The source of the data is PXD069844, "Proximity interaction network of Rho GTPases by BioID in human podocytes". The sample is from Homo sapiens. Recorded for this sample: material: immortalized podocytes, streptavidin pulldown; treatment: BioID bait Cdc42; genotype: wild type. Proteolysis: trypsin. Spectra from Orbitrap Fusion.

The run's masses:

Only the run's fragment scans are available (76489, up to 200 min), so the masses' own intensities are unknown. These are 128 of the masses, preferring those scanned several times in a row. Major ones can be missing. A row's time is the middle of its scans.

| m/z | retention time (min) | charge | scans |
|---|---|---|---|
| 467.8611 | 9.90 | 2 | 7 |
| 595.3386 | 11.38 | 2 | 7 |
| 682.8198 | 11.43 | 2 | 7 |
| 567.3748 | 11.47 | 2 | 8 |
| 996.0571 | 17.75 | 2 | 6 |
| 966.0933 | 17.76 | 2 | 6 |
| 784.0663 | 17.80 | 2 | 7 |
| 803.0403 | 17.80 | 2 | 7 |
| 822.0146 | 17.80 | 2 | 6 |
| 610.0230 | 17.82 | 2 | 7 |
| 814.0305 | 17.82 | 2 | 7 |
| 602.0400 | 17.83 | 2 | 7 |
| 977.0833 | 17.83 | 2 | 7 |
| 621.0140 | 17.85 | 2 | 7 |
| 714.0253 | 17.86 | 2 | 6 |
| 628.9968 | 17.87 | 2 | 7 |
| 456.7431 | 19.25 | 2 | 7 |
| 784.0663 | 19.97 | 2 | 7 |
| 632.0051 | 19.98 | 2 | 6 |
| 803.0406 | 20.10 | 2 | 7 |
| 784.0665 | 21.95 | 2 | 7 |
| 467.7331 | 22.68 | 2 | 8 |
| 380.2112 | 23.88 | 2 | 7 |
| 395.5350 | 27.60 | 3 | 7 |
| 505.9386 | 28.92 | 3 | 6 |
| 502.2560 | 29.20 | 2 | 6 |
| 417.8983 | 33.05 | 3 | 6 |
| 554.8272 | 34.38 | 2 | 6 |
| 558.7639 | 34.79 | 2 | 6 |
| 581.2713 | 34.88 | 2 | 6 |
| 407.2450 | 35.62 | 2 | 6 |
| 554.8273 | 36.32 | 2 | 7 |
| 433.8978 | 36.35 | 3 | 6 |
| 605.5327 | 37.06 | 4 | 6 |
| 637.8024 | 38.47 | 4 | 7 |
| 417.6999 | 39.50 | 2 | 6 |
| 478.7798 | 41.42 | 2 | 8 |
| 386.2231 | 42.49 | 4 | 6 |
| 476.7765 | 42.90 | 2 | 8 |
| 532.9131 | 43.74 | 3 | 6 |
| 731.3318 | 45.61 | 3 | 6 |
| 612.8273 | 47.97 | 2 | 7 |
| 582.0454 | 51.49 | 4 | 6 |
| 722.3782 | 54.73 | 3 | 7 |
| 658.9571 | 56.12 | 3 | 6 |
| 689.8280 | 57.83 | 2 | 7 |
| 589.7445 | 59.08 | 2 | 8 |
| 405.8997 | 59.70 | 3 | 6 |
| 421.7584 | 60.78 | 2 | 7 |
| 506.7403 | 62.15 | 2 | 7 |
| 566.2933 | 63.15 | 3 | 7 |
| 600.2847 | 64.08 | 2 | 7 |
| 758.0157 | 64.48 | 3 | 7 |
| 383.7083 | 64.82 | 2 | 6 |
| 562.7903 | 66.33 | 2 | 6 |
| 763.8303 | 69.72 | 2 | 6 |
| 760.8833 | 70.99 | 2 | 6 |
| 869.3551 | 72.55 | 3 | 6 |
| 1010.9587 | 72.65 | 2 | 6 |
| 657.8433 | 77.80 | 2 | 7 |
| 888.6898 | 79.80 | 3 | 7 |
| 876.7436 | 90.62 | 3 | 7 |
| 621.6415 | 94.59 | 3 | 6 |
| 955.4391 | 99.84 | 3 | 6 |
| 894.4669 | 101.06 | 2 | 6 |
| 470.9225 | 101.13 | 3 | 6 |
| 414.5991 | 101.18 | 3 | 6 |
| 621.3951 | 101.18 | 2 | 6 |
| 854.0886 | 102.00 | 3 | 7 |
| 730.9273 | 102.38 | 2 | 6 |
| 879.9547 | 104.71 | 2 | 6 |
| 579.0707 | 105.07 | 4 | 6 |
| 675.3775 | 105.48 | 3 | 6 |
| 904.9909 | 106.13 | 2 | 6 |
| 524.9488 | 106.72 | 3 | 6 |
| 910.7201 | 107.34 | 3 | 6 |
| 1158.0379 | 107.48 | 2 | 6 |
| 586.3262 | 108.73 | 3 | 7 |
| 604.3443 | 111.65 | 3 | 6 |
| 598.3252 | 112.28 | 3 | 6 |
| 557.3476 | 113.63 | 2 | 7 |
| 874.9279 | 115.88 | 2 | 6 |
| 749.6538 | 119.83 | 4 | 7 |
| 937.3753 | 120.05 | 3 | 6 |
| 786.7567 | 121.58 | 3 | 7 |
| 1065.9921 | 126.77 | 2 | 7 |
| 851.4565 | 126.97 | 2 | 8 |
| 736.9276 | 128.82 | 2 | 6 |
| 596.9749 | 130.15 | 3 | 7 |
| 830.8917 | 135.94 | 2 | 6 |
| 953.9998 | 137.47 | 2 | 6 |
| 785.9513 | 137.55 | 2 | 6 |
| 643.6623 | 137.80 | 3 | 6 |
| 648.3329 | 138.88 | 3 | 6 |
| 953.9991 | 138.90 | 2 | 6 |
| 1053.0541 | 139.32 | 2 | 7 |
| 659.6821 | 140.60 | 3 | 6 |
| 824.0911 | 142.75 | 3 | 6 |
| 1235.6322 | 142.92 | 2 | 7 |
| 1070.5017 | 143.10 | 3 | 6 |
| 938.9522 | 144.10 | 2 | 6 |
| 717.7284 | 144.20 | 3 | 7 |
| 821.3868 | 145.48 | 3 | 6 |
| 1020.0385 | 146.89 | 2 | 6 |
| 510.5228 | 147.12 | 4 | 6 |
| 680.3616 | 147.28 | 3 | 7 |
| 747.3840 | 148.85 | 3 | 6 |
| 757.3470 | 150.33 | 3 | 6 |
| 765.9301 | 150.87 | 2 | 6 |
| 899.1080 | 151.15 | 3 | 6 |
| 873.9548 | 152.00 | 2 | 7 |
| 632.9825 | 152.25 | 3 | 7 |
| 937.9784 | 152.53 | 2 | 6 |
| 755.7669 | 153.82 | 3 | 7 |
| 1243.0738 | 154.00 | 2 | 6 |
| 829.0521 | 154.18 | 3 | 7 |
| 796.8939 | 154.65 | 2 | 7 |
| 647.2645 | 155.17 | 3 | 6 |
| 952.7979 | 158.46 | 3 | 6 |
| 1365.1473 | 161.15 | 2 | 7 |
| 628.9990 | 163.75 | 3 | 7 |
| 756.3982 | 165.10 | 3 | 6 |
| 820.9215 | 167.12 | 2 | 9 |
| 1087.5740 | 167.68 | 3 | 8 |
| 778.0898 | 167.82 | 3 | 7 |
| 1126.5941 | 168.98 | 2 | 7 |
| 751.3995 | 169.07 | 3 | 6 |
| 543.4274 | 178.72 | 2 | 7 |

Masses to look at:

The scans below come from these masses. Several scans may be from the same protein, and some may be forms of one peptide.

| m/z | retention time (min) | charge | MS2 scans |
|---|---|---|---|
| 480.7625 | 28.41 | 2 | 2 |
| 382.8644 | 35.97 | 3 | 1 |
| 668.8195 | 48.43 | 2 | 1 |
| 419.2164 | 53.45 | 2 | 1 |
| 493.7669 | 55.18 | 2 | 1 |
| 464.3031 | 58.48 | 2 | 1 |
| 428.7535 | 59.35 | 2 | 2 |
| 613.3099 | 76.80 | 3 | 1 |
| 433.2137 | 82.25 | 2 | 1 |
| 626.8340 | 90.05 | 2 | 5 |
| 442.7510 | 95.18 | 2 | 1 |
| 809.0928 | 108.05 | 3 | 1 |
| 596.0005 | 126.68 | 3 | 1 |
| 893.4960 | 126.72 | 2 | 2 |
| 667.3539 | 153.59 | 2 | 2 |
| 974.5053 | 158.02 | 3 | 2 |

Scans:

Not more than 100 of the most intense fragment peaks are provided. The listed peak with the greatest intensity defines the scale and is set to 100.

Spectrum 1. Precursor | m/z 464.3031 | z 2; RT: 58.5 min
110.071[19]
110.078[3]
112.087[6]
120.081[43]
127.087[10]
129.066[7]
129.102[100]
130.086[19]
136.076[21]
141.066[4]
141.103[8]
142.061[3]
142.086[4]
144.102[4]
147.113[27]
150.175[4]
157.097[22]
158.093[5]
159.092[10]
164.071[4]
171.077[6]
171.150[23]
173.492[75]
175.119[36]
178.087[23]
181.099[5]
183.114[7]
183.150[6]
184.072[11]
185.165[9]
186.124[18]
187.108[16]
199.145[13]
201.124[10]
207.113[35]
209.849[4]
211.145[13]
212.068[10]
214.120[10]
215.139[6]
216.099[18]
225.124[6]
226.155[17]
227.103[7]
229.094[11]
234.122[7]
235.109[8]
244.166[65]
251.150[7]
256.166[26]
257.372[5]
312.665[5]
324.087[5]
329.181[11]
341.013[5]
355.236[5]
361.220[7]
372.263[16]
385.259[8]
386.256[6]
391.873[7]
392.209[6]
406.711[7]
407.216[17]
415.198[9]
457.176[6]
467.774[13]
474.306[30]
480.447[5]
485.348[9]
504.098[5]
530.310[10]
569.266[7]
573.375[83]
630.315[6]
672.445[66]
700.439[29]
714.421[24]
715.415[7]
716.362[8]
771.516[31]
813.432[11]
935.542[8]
Marked peaks: y1 = 175.119; y2 = 361.220; y3 = 474.306; y4 = 573.375; y5 = 672.445; y6 = 771.516; y6++ = 386.256; b2 = 157.097; b3 = 256.166; b4 = 355.236; y1-NH3 = 158.093; a2 = 129.102; imm. R-NH3 = 112.087
Candidate peptides:
1. GVVVVIK(cm)R, 0.75
From: Large ribosomal subunit protein eL28 (RPL28, P46779), if the peptide is right

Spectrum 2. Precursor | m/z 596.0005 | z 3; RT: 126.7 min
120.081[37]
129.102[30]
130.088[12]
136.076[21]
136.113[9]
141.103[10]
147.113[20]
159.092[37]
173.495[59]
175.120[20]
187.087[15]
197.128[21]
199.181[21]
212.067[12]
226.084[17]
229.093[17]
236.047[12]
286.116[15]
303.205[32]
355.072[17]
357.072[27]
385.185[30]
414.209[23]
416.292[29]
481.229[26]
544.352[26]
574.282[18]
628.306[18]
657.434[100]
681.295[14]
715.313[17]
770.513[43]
Marked peaks: y1 = 147.113; y3 = 303.205; y4 = 416.292; y5 = 544.352; y6 = 657.434; y7 = 770.513; b2 = 229.093; b3 = 286.116; b4 = 385.185; y1-H2O = 129.102; y1-NH3 = 130.088; b2-NH3 = 212.067; b6-NH3 = 628.306; imm. F = 120.081
Candidate peptides:
1. NNGVLFENQLLQIGVK, 0.99
From: AP-2 complex subunit alpha-1 (AP2A1, O95782)

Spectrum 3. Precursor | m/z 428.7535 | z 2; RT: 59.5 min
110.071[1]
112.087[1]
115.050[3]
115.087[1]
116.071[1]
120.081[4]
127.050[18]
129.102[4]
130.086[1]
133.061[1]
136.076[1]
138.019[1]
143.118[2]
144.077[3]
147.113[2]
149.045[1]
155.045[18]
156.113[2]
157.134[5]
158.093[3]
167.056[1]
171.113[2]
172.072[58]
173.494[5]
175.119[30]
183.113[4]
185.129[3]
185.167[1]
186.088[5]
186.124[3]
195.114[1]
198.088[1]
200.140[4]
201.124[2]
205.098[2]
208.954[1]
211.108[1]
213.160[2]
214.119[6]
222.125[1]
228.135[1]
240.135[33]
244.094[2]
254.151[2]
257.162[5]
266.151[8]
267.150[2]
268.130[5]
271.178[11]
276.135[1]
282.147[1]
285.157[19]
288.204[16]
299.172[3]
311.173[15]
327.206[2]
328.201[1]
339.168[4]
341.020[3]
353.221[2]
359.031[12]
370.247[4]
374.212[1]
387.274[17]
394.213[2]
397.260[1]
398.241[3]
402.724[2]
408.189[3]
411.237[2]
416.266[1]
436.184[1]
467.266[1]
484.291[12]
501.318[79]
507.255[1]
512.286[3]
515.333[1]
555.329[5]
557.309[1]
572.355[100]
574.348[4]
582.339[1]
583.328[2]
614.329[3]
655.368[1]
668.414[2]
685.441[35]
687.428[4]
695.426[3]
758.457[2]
Marked peaks: y1 = 175.119; y2 = 288.204; y3 = 387.274; y4 = 501.318; y5 = 572.355; y6 = 685.441; b2 = 172.072; b3 = 285.157; y1-NH3 = 158.093; y2-NH3 = 271.178; y3-NH3 = 370.247; y4-NH3 = 484.291; y5-NH3 = 555.329; y6-NH3 = 668.414; b2-NH3 = 155.045; b3-H2O = 267.150; b3-NH3 = 268.130; b4-NH3 = 339.168; a2 = 144.077; a3 = 257.162; int LA-CO = 157.134; int LA = 185.129; int VI-CO = 185.167; int AN = 186.088; int NV-CO = 186.124; int NL-CO = 200.140; int VI = 213.160; int NV = 214.119; int NL = 228.135; int NLA = 299.172; int NVI = 327.206; int LANV = 398.241; imm. R-NH3 = 112.087
Candidate peptides:
1. GNLANVIR, 0.99
From: ADP/ATP translocase 2 (SLC25A5, P05141) (or a close relative)

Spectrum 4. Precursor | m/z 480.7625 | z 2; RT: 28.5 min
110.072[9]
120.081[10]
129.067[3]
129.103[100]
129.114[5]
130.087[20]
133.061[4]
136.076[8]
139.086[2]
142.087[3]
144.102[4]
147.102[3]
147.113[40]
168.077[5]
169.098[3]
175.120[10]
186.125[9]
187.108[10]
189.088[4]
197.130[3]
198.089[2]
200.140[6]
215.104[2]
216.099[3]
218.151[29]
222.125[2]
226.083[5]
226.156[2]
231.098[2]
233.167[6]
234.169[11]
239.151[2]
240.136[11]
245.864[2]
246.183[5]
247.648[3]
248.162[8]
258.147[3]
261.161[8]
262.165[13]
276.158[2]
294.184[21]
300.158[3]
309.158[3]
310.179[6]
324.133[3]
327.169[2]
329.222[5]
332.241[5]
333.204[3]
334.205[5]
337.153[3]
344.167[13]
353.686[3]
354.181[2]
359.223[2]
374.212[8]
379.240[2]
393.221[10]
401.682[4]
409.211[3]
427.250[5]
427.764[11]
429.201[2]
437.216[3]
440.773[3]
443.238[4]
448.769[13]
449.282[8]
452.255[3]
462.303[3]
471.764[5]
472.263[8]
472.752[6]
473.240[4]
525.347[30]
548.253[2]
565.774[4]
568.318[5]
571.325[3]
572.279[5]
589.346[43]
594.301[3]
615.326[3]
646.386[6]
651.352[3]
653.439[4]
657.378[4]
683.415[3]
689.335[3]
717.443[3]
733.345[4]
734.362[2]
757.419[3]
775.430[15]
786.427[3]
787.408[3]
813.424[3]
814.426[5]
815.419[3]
Marked peaks: y1 = 147.113; y2 = 246.183; y3 = 393.221; y5 = 589.346; y6 = 717.443; y6++ = 359.223; b5 = 568.318; b7 = 814.426; y1-H2O = 129.103; y1-NH3 = 130.087; y3-CH4SO = 329.222; y5-CH4SO = 525.347; y6-CH4SO = 653.439; b2-H2O = 226.083; b3-H2O = 354.181; b6-CH4SO = 651.352; a2 = 216.099; a7 = 786.427; p-CH4SO++ = 448.769; p-H2O++ = 471.764; p-NH3++ = 472.263; int PVM(ox) = 344.167; int PVM(ox)V = 443.238
Candidate peptides:
1. (fo)-SQKPVM(ox)VK, 0.85
From: Large ribosomal subunit protein eL28 (RPL28, P46779)

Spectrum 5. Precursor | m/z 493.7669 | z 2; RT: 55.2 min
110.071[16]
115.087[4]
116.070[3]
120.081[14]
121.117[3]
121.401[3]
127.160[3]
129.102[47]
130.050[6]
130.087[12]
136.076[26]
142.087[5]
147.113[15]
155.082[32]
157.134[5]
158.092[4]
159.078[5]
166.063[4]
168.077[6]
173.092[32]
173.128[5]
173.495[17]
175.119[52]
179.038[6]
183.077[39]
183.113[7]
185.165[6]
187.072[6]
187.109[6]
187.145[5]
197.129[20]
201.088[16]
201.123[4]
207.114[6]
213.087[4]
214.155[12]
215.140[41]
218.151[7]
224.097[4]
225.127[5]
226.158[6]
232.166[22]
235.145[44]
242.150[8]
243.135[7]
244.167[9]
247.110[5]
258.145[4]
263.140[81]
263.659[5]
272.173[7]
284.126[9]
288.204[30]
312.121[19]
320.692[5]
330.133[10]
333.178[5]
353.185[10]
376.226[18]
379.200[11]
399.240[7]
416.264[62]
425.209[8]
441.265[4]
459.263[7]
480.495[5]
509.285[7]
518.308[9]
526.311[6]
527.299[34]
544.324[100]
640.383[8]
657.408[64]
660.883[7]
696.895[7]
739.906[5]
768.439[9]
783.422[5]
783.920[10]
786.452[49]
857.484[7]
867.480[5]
Marked peaks: y1 = 175.119; y2 = 288.204; y3 = 416.264; y4 = 544.324; y5 = 657.408; y6 = 786.452; y7 = 857.484; b2 = 201.088; b3 = 330.133; y1-NH3 = 158.092; y3-NH3 = 399.240; y4-H2O = 526.311; y4-NH3 = 527.299; y5-NH3 = 640.383; y5-NH3++ = 320.692; y6-H2O = 768.439; b2-H2O = 183.077; b3-H2O = 312.121; b4-H2O = 425.209; a2 = 173.092; int LQ-CO = 214.155; int EL-CO = 215.140; int EL-H2O = 225.127; int LQ = 242.150; int EL = 243.135
Candidate peptides:
1. EAELQQLR, 0.95
From: Protein diaphanous homolog 2 (DIAPH2, O60879) (or a close relative)

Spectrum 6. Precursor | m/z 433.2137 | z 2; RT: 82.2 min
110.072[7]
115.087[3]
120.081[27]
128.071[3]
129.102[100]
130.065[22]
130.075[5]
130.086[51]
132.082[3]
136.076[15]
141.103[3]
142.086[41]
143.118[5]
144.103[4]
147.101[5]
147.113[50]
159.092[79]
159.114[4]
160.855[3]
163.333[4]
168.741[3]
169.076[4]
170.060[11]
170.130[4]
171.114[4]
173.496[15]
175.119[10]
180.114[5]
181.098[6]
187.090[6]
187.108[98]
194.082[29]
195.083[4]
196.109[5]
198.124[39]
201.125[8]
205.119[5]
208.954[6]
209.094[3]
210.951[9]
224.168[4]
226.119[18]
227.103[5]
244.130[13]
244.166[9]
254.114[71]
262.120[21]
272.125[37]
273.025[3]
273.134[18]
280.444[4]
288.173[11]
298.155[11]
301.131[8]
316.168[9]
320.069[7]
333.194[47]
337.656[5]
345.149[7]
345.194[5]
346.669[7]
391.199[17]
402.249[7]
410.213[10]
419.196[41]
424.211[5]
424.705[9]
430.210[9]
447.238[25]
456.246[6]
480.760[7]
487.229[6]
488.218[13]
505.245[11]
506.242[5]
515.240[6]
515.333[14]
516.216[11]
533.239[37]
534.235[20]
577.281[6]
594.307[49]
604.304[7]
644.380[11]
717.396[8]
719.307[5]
Marked peaks: y1 = 147.113; y2 = 333.194; y4 = 447.238; y5 = 594.307; b3 = 272.125; b4 = 419.196; b6 = 533.239; y1-H2O = 129.102; y1-NH3 = 130.086; y2-NH3 = 316.168; y4-NH3 = 430.210; y5-NH3 = 577.281; b3-H2O = 254.114; a3 = 244.130; a4 = 391.199; a6 = 505.245; p-H2O++ = 424.211; p-NH3++ = 424.705; int SV-CO = 159.114; int SV = 187.108; int FGG = 262.120; int GGW = 301.131; imm. F = 120.081; imm. W = 159.092
Candidate peptides:
1. (fo)-GSVFGGWK, 0.85
From: Alcohol dehydrogenase 6 (ADH6, P28332)

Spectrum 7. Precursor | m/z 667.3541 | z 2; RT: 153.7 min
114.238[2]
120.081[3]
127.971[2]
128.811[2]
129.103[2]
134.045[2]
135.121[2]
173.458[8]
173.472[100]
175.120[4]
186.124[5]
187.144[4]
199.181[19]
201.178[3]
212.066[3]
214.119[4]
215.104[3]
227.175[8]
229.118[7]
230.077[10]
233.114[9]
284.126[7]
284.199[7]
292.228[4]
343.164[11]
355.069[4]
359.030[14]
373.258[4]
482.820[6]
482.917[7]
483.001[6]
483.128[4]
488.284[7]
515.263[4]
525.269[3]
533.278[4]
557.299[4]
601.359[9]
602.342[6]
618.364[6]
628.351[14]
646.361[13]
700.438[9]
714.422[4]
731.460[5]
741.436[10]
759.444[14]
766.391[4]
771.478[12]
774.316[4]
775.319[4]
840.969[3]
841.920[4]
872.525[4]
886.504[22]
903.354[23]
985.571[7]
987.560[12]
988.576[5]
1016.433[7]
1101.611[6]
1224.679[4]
Marked peaks: y1 = 134.045; y2 = 233.114; b2 = 227.175; b3 = 284.199; b5 = 488.284; b7 = 646.361; b8 = 759.444; b9 = 872.525; b10 = 987.560; b11 = 1101.611; y2-H2O = 215.104; b6-H2O = 557.299; b7-H2O = 628.351; b8-H2O = 741.436; a2 = 199.181; a7 = 618.364; int LDN = 343.164; imm. F = 120.081
Candidate peptides:
1. LLGFGSALLDNVD, 0.99
From: AP-2 complex subunit alpha-1 (AP2A1, O95782)

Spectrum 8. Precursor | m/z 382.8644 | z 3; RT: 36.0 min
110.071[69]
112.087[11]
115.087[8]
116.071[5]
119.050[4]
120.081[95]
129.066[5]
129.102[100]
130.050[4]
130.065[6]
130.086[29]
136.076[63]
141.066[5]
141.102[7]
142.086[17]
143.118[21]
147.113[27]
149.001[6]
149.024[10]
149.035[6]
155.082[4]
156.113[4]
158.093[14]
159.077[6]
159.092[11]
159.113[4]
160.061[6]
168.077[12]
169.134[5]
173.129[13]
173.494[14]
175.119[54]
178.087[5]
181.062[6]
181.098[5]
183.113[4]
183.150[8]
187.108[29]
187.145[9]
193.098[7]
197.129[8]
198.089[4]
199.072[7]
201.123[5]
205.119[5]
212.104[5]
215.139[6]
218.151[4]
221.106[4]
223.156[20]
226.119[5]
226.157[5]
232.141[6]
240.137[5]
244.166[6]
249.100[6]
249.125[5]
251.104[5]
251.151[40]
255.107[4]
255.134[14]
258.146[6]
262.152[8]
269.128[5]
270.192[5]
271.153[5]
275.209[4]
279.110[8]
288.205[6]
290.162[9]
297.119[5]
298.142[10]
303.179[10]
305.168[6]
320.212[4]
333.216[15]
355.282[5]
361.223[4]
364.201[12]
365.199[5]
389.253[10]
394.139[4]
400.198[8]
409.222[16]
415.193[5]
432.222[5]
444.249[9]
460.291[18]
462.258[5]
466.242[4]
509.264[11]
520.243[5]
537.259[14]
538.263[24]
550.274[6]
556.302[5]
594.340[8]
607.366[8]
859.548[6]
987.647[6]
Marked peaks: y1 = 147.113; y2 = 333.216; y3 = 462.258; y4++ = 305.168; b2 = 251.151; b4 = 409.222; b5 = 538.263; y1-H2O = 129.102; y1-NH3 = 130.086; y3-H2O = 444.249; b5-H2O = 520.243; a2 = 223.156; imm. H = 110.071; imm. F = 120.081
Candidate peptides:
1. HLTGEFEK(cm)K, 0.75
From: GTP-binding nuclear protein Ran (RAN, P62826), if the peptide is right

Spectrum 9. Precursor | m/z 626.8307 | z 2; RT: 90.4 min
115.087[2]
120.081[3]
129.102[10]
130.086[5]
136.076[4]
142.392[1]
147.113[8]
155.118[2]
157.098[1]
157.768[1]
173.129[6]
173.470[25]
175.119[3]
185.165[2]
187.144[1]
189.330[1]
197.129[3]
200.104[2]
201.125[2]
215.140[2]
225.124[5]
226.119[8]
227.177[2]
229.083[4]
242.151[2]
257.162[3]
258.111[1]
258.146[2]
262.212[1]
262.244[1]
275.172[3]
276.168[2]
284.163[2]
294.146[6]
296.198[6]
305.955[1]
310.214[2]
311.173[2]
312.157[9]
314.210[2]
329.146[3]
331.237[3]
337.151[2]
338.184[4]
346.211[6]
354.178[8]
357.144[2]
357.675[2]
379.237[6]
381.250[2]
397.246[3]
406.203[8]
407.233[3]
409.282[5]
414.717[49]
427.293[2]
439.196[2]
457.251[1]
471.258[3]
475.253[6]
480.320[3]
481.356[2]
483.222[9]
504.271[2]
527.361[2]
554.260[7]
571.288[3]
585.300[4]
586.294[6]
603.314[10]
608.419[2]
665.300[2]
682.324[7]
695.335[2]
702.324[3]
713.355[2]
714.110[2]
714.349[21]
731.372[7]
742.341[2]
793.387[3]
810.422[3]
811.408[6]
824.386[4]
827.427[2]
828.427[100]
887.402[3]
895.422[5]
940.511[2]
Marked peaks: y1 = 147.113; y2 = 275.172; y3 = 346.211; y4 = 475.253; y5 = 603.314; y6 = 731.372; y7 = 828.427; y7++ = 414.717; y8++ = 471.258; b2 = 225.124; b3 = 312.157; y1-H2O = 129.102; y1-NH3 = 130.086; y2-H2O = 257.162; y2-NH3 = 258.146; y5-H2O = 585.300; y6-H2O = 713.355; y6-NH3 = 714.349; y6-NH3++ = 357.675; y7-H2O = 810.422; y7-NH3 = 811.408; y7-NH3++ = 406.203; b3-H2O = 294.146; b4-H2O = 407.233; a2 = 197.129; a3 = 284.163; int LS-CO = 173.129; int AQ = 200.104; int LS = 201.125; int PQ = 226.119; int QE = 258.111; int LSL-H2O = 296.198; int LSL = 314.210; int QEA = 329.146; int PQQ = 354.178; int PQQE = 483.222; int PQQEA = 554.260
Candidate peptides:
1. (pyro)-QLSLPQQEAQK, 0.99
From: AP-2 complex subunit alpha-1 (AP2A1, O95782)

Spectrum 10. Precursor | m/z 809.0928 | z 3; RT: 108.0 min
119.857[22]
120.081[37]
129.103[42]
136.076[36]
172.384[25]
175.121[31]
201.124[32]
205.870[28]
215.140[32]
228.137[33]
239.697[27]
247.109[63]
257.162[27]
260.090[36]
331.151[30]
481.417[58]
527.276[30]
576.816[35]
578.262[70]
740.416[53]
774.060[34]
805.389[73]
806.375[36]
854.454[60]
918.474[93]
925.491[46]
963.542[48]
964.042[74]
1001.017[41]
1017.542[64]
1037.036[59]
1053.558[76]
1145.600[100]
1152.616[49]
Marked peaks: y1 = 175.121; y4 = 578.262; y6 = 805.389; y7 = 918.474; y8 = 1017.542; y9 = 1145.600; b7 = 740.416; b9 = 854.454; b10 = 925.491; b11 = 1053.558; b11++ = 527.276; b12 = 1152.616; b12++ = 576.816; b2-NH3++ = 120.081; int QV = 228.137
Candidate peptides:
1. RVAAQVDGGAQVQQVLNIEC(cm)LR, 0.99
From: AP-2 complex subunit alpha-1 (AP2A1, O95782)

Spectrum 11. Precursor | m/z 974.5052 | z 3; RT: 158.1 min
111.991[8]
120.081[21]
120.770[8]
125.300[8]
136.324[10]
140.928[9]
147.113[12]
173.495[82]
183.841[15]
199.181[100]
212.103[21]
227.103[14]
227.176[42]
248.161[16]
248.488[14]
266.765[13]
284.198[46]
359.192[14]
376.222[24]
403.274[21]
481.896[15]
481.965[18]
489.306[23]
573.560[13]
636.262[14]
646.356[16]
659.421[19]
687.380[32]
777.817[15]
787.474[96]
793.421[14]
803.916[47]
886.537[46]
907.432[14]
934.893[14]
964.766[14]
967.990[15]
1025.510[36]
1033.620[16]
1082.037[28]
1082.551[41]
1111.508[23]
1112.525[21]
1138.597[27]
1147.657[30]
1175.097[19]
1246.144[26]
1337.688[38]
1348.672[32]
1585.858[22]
Against scan 7, this peptide measures about 1587.80 Da heavier. Recurring here: scan 7's b2, b3 and b7.
Marked peaks: y1 = 147.113; y2 = 248.161; y3 = 376.222; y4 = 489.306; y6 = 659.421; y8 = 787.474; y9 = 886.537; y10 = 1033.620; y11 = 1147.657; y13++ = 687.380; y18++ = 967.990; y19++ = 1025.510; y20++ = 1082.037; y21++ = 1138.597; y24++ = 1246.144; b2 = 227.176; b3 = 284.198; b7 = 646.356; b13 = 1337.688; y3-NH3 = 359.192; a2 = 199.181; int PN = 212.103; int PE = 227.103; imm. F = 120.081
Candidate peptides:
1. LLGFGSALLDNVDPNPENFVGAGIIQTK with a sodium ion in place of a proton (+21.982 Da) (unlocalised), 0.90
From: AP-2 complex subunit alpha-1 (AP2A1, O95782)

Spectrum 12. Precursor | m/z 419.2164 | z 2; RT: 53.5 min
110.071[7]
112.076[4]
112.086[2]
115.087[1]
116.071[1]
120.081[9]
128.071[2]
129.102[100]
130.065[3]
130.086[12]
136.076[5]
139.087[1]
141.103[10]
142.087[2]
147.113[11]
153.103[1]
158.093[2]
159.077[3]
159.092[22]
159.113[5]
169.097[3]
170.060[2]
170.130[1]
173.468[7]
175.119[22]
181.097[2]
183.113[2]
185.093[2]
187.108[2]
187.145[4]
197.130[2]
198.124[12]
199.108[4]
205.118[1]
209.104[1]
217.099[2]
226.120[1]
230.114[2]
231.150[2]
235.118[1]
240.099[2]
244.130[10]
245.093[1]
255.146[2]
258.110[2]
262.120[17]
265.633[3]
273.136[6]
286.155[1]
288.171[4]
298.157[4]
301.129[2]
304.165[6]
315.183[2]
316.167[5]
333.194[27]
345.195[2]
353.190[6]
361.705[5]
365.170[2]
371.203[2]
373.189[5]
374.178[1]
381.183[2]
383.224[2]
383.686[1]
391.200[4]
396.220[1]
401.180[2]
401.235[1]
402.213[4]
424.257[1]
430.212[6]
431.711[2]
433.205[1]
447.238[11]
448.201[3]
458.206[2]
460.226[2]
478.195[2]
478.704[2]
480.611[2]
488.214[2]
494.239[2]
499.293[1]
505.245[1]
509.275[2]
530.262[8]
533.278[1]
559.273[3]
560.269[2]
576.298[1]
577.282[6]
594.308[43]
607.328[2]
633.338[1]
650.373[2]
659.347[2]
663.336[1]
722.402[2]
Relative to scan 6, the neutral mass is about 27.99 Da lighter. Recurring here: scan 6's y1, y2, y4 and y5. Moved by the same mass: scan 6's b3 to 244.130, b4 to 391.200, b6 to 505.245.
Marked peaks: y1 = 147.113; y2 = 333.194; y4 = 447.238; y5 = 594.308; b3 = 244.130; b4 = 391.200; b6 = 505.245; y1-H2O = 129.102; y1-NH3 = 130.086; y2-H2O = 315.183; y2-NH3 = 316.167; y5-NH3 = 577.282; b3-H2O = 226.120; b4-H2O = 373.189; b5-H2O = 430.212; int FGG = 262.120; int GGW = 301.129; int FGGW = 448.201; imm. F = 120.081; imm. W = 159.092
Candidate peptides:
1. GSVFGGWK, 0.80
From: Alcohol dehydrogenase 6 (ADH6, P28332), if the peptide is right

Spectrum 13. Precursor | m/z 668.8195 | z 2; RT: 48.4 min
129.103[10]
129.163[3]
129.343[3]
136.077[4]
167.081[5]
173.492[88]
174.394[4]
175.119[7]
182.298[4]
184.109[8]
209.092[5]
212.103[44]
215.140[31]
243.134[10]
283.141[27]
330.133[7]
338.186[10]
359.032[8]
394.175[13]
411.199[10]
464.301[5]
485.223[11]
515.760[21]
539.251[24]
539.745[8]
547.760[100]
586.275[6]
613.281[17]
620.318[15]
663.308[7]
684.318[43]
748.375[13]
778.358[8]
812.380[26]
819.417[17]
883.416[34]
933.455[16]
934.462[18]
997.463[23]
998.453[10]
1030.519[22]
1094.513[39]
Marked peaks: y1 = 175.119; y2 = 338.186; y3 = 485.223; y4 = 613.281; y5 = 684.318; y6 = 812.380; y7 = 883.416; y8 = 997.463; y9 = 1094.513; y9++ = 547.760; b2 = 243.134; y5-CH4SO = 620.318; y6-CH4SO = 748.375; y7-CH4SO = 819.417; y8-CH4SO = 933.455; y9-CH4SO = 1030.519; y9-CH4SO++ = 515.760; y9-NH3++ = 539.251; a2 = 215.140; int PN-CO = 184.109; int PN = 212.103; int PNA = 283.141; int PNAQ = 411.199; imm. Y = 136.077; y8-CH4SO isotope = 934.462
Candidate peptides:
1. LEPNAQAQM(ox)YR, 0.99
From: AP-2 complex subunit alpha-1 (AP2A1, O95782)

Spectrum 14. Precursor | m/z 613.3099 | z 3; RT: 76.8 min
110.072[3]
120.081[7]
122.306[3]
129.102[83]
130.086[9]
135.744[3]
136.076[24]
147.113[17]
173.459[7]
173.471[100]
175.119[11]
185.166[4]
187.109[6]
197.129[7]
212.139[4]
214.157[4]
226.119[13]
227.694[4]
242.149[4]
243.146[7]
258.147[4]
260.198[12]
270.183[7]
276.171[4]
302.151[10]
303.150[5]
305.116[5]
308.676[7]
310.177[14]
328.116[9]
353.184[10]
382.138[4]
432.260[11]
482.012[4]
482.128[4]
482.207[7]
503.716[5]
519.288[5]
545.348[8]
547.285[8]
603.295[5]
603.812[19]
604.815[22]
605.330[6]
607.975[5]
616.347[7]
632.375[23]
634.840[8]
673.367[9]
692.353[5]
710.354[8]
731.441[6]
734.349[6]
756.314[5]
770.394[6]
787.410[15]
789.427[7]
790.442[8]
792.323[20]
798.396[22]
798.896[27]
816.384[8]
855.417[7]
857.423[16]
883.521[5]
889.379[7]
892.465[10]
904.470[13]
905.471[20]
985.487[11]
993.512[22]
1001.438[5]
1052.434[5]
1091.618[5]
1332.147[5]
Marked peaks: y1 = 175.119; y4 = 432.260; y5 = 545.348; y6 = 632.375; y7 = 731.441; y8 = 892.465; y9 = 993.512; y11++ = 634.840; y12++ = 692.353; y14++ = 798.396; y15++ = 855.417; b2 = 243.146; b2-NH3 = 226.119; imm. F = 120.081; y14++ isotope = 798.896
Candidate peptides:
1. KNPDDFKTC(cm)VSLAVSR, 0.99
From: AP-2 complex subunit alpha-1 (AP2A1, O95782)

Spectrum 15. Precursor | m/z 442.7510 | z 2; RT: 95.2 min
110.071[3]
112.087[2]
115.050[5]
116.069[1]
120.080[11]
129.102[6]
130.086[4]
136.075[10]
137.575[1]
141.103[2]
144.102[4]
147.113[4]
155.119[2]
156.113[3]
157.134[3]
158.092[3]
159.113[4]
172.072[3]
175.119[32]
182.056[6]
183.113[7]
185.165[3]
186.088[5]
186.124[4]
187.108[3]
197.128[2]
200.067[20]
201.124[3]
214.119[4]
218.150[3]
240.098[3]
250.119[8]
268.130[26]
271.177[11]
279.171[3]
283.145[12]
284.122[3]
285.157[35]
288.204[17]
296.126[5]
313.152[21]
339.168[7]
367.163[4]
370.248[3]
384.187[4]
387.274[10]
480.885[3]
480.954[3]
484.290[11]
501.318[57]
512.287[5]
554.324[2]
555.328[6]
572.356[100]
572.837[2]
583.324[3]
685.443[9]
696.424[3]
Against scan 3, the neutral mass is about 28.00 Da heavier. Shared peaks include scan 3's y1, y2, y3, y4, y5 and y6. Shifted by that mass: that scan's b2 to 200.067, b3 to 313.152.
Marked peaks: y1 = 175.119; y2 = 288.204; y3 = 387.274; y4 = 501.318; y5 = 572.356; y6 = 685.443; b2 = 200.067; b3 = 313.152; b4 = 384.187; y1-NH3 = 158.092; y2-NH3 = 271.177; y3-NH3 = 370.248; y4-NH3 = 484.290; y5-NH3 = 555.328; b2-H2O = 182.056; b3-NH3 = 296.126; b4-NH3 = 367.163; a2 = 172.072; a3 = 285.157; int AN = 186.088; int NV-CO = 186.124; int NV = 214.119; imm. R-NH3 = 112.087
Candidate peptides:
1. (fo)-GNLANVIR, 0.85
From: ADP/ATP translocase 2 (SLC25A5, P05141) (or a close relative)

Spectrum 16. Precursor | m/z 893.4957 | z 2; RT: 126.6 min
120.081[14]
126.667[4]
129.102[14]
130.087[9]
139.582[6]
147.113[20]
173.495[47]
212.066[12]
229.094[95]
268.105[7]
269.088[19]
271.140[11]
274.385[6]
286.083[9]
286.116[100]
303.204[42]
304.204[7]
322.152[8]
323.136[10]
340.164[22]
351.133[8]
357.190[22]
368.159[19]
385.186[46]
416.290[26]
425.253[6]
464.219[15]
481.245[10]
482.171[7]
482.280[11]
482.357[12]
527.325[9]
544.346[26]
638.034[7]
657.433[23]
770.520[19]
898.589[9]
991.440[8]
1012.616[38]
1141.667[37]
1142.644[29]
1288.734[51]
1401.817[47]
The same neutral mass as scan 2, at another charge and at about the same time. Recurring here: that scan's b3, b4, y1, y3, y4, y5, y6 and y7.
Marked peaks: y1 = 147.113; y3 = 303.204; y4 = 416.290; y5 = 544.346; y6 = 657.433; y7 = 770.520; y8 = 898.589; y9 = 1012.616; y10 = 1141.667; y11 = 1288.734; y12 = 1401.817; b2 = 229.094; b3 = 286.116; b4 = 385.186; y1-H2O = 129.102; y1-NH3 = 130.087; y5-NH3 = 527.325; b2-NH3 = 212.066; b3-H2O = 268.105; b3-NH3 = 269.088; b4-NH3 = 368.159; b5-NH3 = 481.245; a4 = 357.190; int NGV = 271.140; imm. F = 120.081
Candidate peptides:
1. NNGVLFENQLLQIGVK, 0.99
From: AP-2 complex subunit alpha-1 (AP2A1, O95782)

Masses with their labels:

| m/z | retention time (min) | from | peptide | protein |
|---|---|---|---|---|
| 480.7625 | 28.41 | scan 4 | (fo)-SQKPVM(ox)VK | RPL28 |
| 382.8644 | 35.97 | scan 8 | HLTGEFEK(cm)K (uncertain) | RAN, if the peptide is right |
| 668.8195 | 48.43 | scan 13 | LEPNAQAQM(ox)YR | AP2A1 |
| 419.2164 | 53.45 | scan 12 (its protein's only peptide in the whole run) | GSVFGGWK (uncertain) | ADH6, if the peptide is right (rests on one peptide) |
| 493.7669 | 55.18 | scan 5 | EAELQQLR | DIAPH2 (or a close relative) |
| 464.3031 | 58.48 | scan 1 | GVVVVIK(cm)R (uncertain) | RPL28, if the peptide is right |
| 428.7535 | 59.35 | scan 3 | GNLANVIR | SLC25A5 (or a close relative) |
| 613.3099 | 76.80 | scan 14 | KNPDDFKTC(cm)VSLAVSR | AP2A1 |
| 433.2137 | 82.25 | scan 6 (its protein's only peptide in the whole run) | (fo)-GSVFGGWK | ADH6 (rests on one peptide) |
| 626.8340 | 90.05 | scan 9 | (pyro)-QLSLPQQEAQK | AP2A1 |
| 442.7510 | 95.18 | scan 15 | (fo)-GNLANVIR | SLC25A5 (or a close relative) |
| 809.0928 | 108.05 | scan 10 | RVAAQVDGGAQVQQVLNIEC(cm)LR | AP2A1 |
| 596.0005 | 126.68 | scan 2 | NNGVLFENQLLQIGVK | AP2A1 |
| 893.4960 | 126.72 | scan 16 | NNGVLFENQLLQIGVK | AP2A1 |
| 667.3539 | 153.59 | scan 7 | LLGFGSALLDNVD | AP2A1 |
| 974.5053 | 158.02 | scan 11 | LLGFGSALLDNVDPNPENFVGAGIIQTK + a sodium ion in place of a proton (+21.982 Da) (site open) | AP2A1 |

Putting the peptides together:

- Scans 2, 7, 9, 10, 11, 13, 14 and 16: 7 peptides of AP-2 complex subunit alpha-1 (AP2A1, O95782). These scans cover residues 217-232, 751-766, 811-832, 881-891, 908-935 and 945-955 of its 977 residues.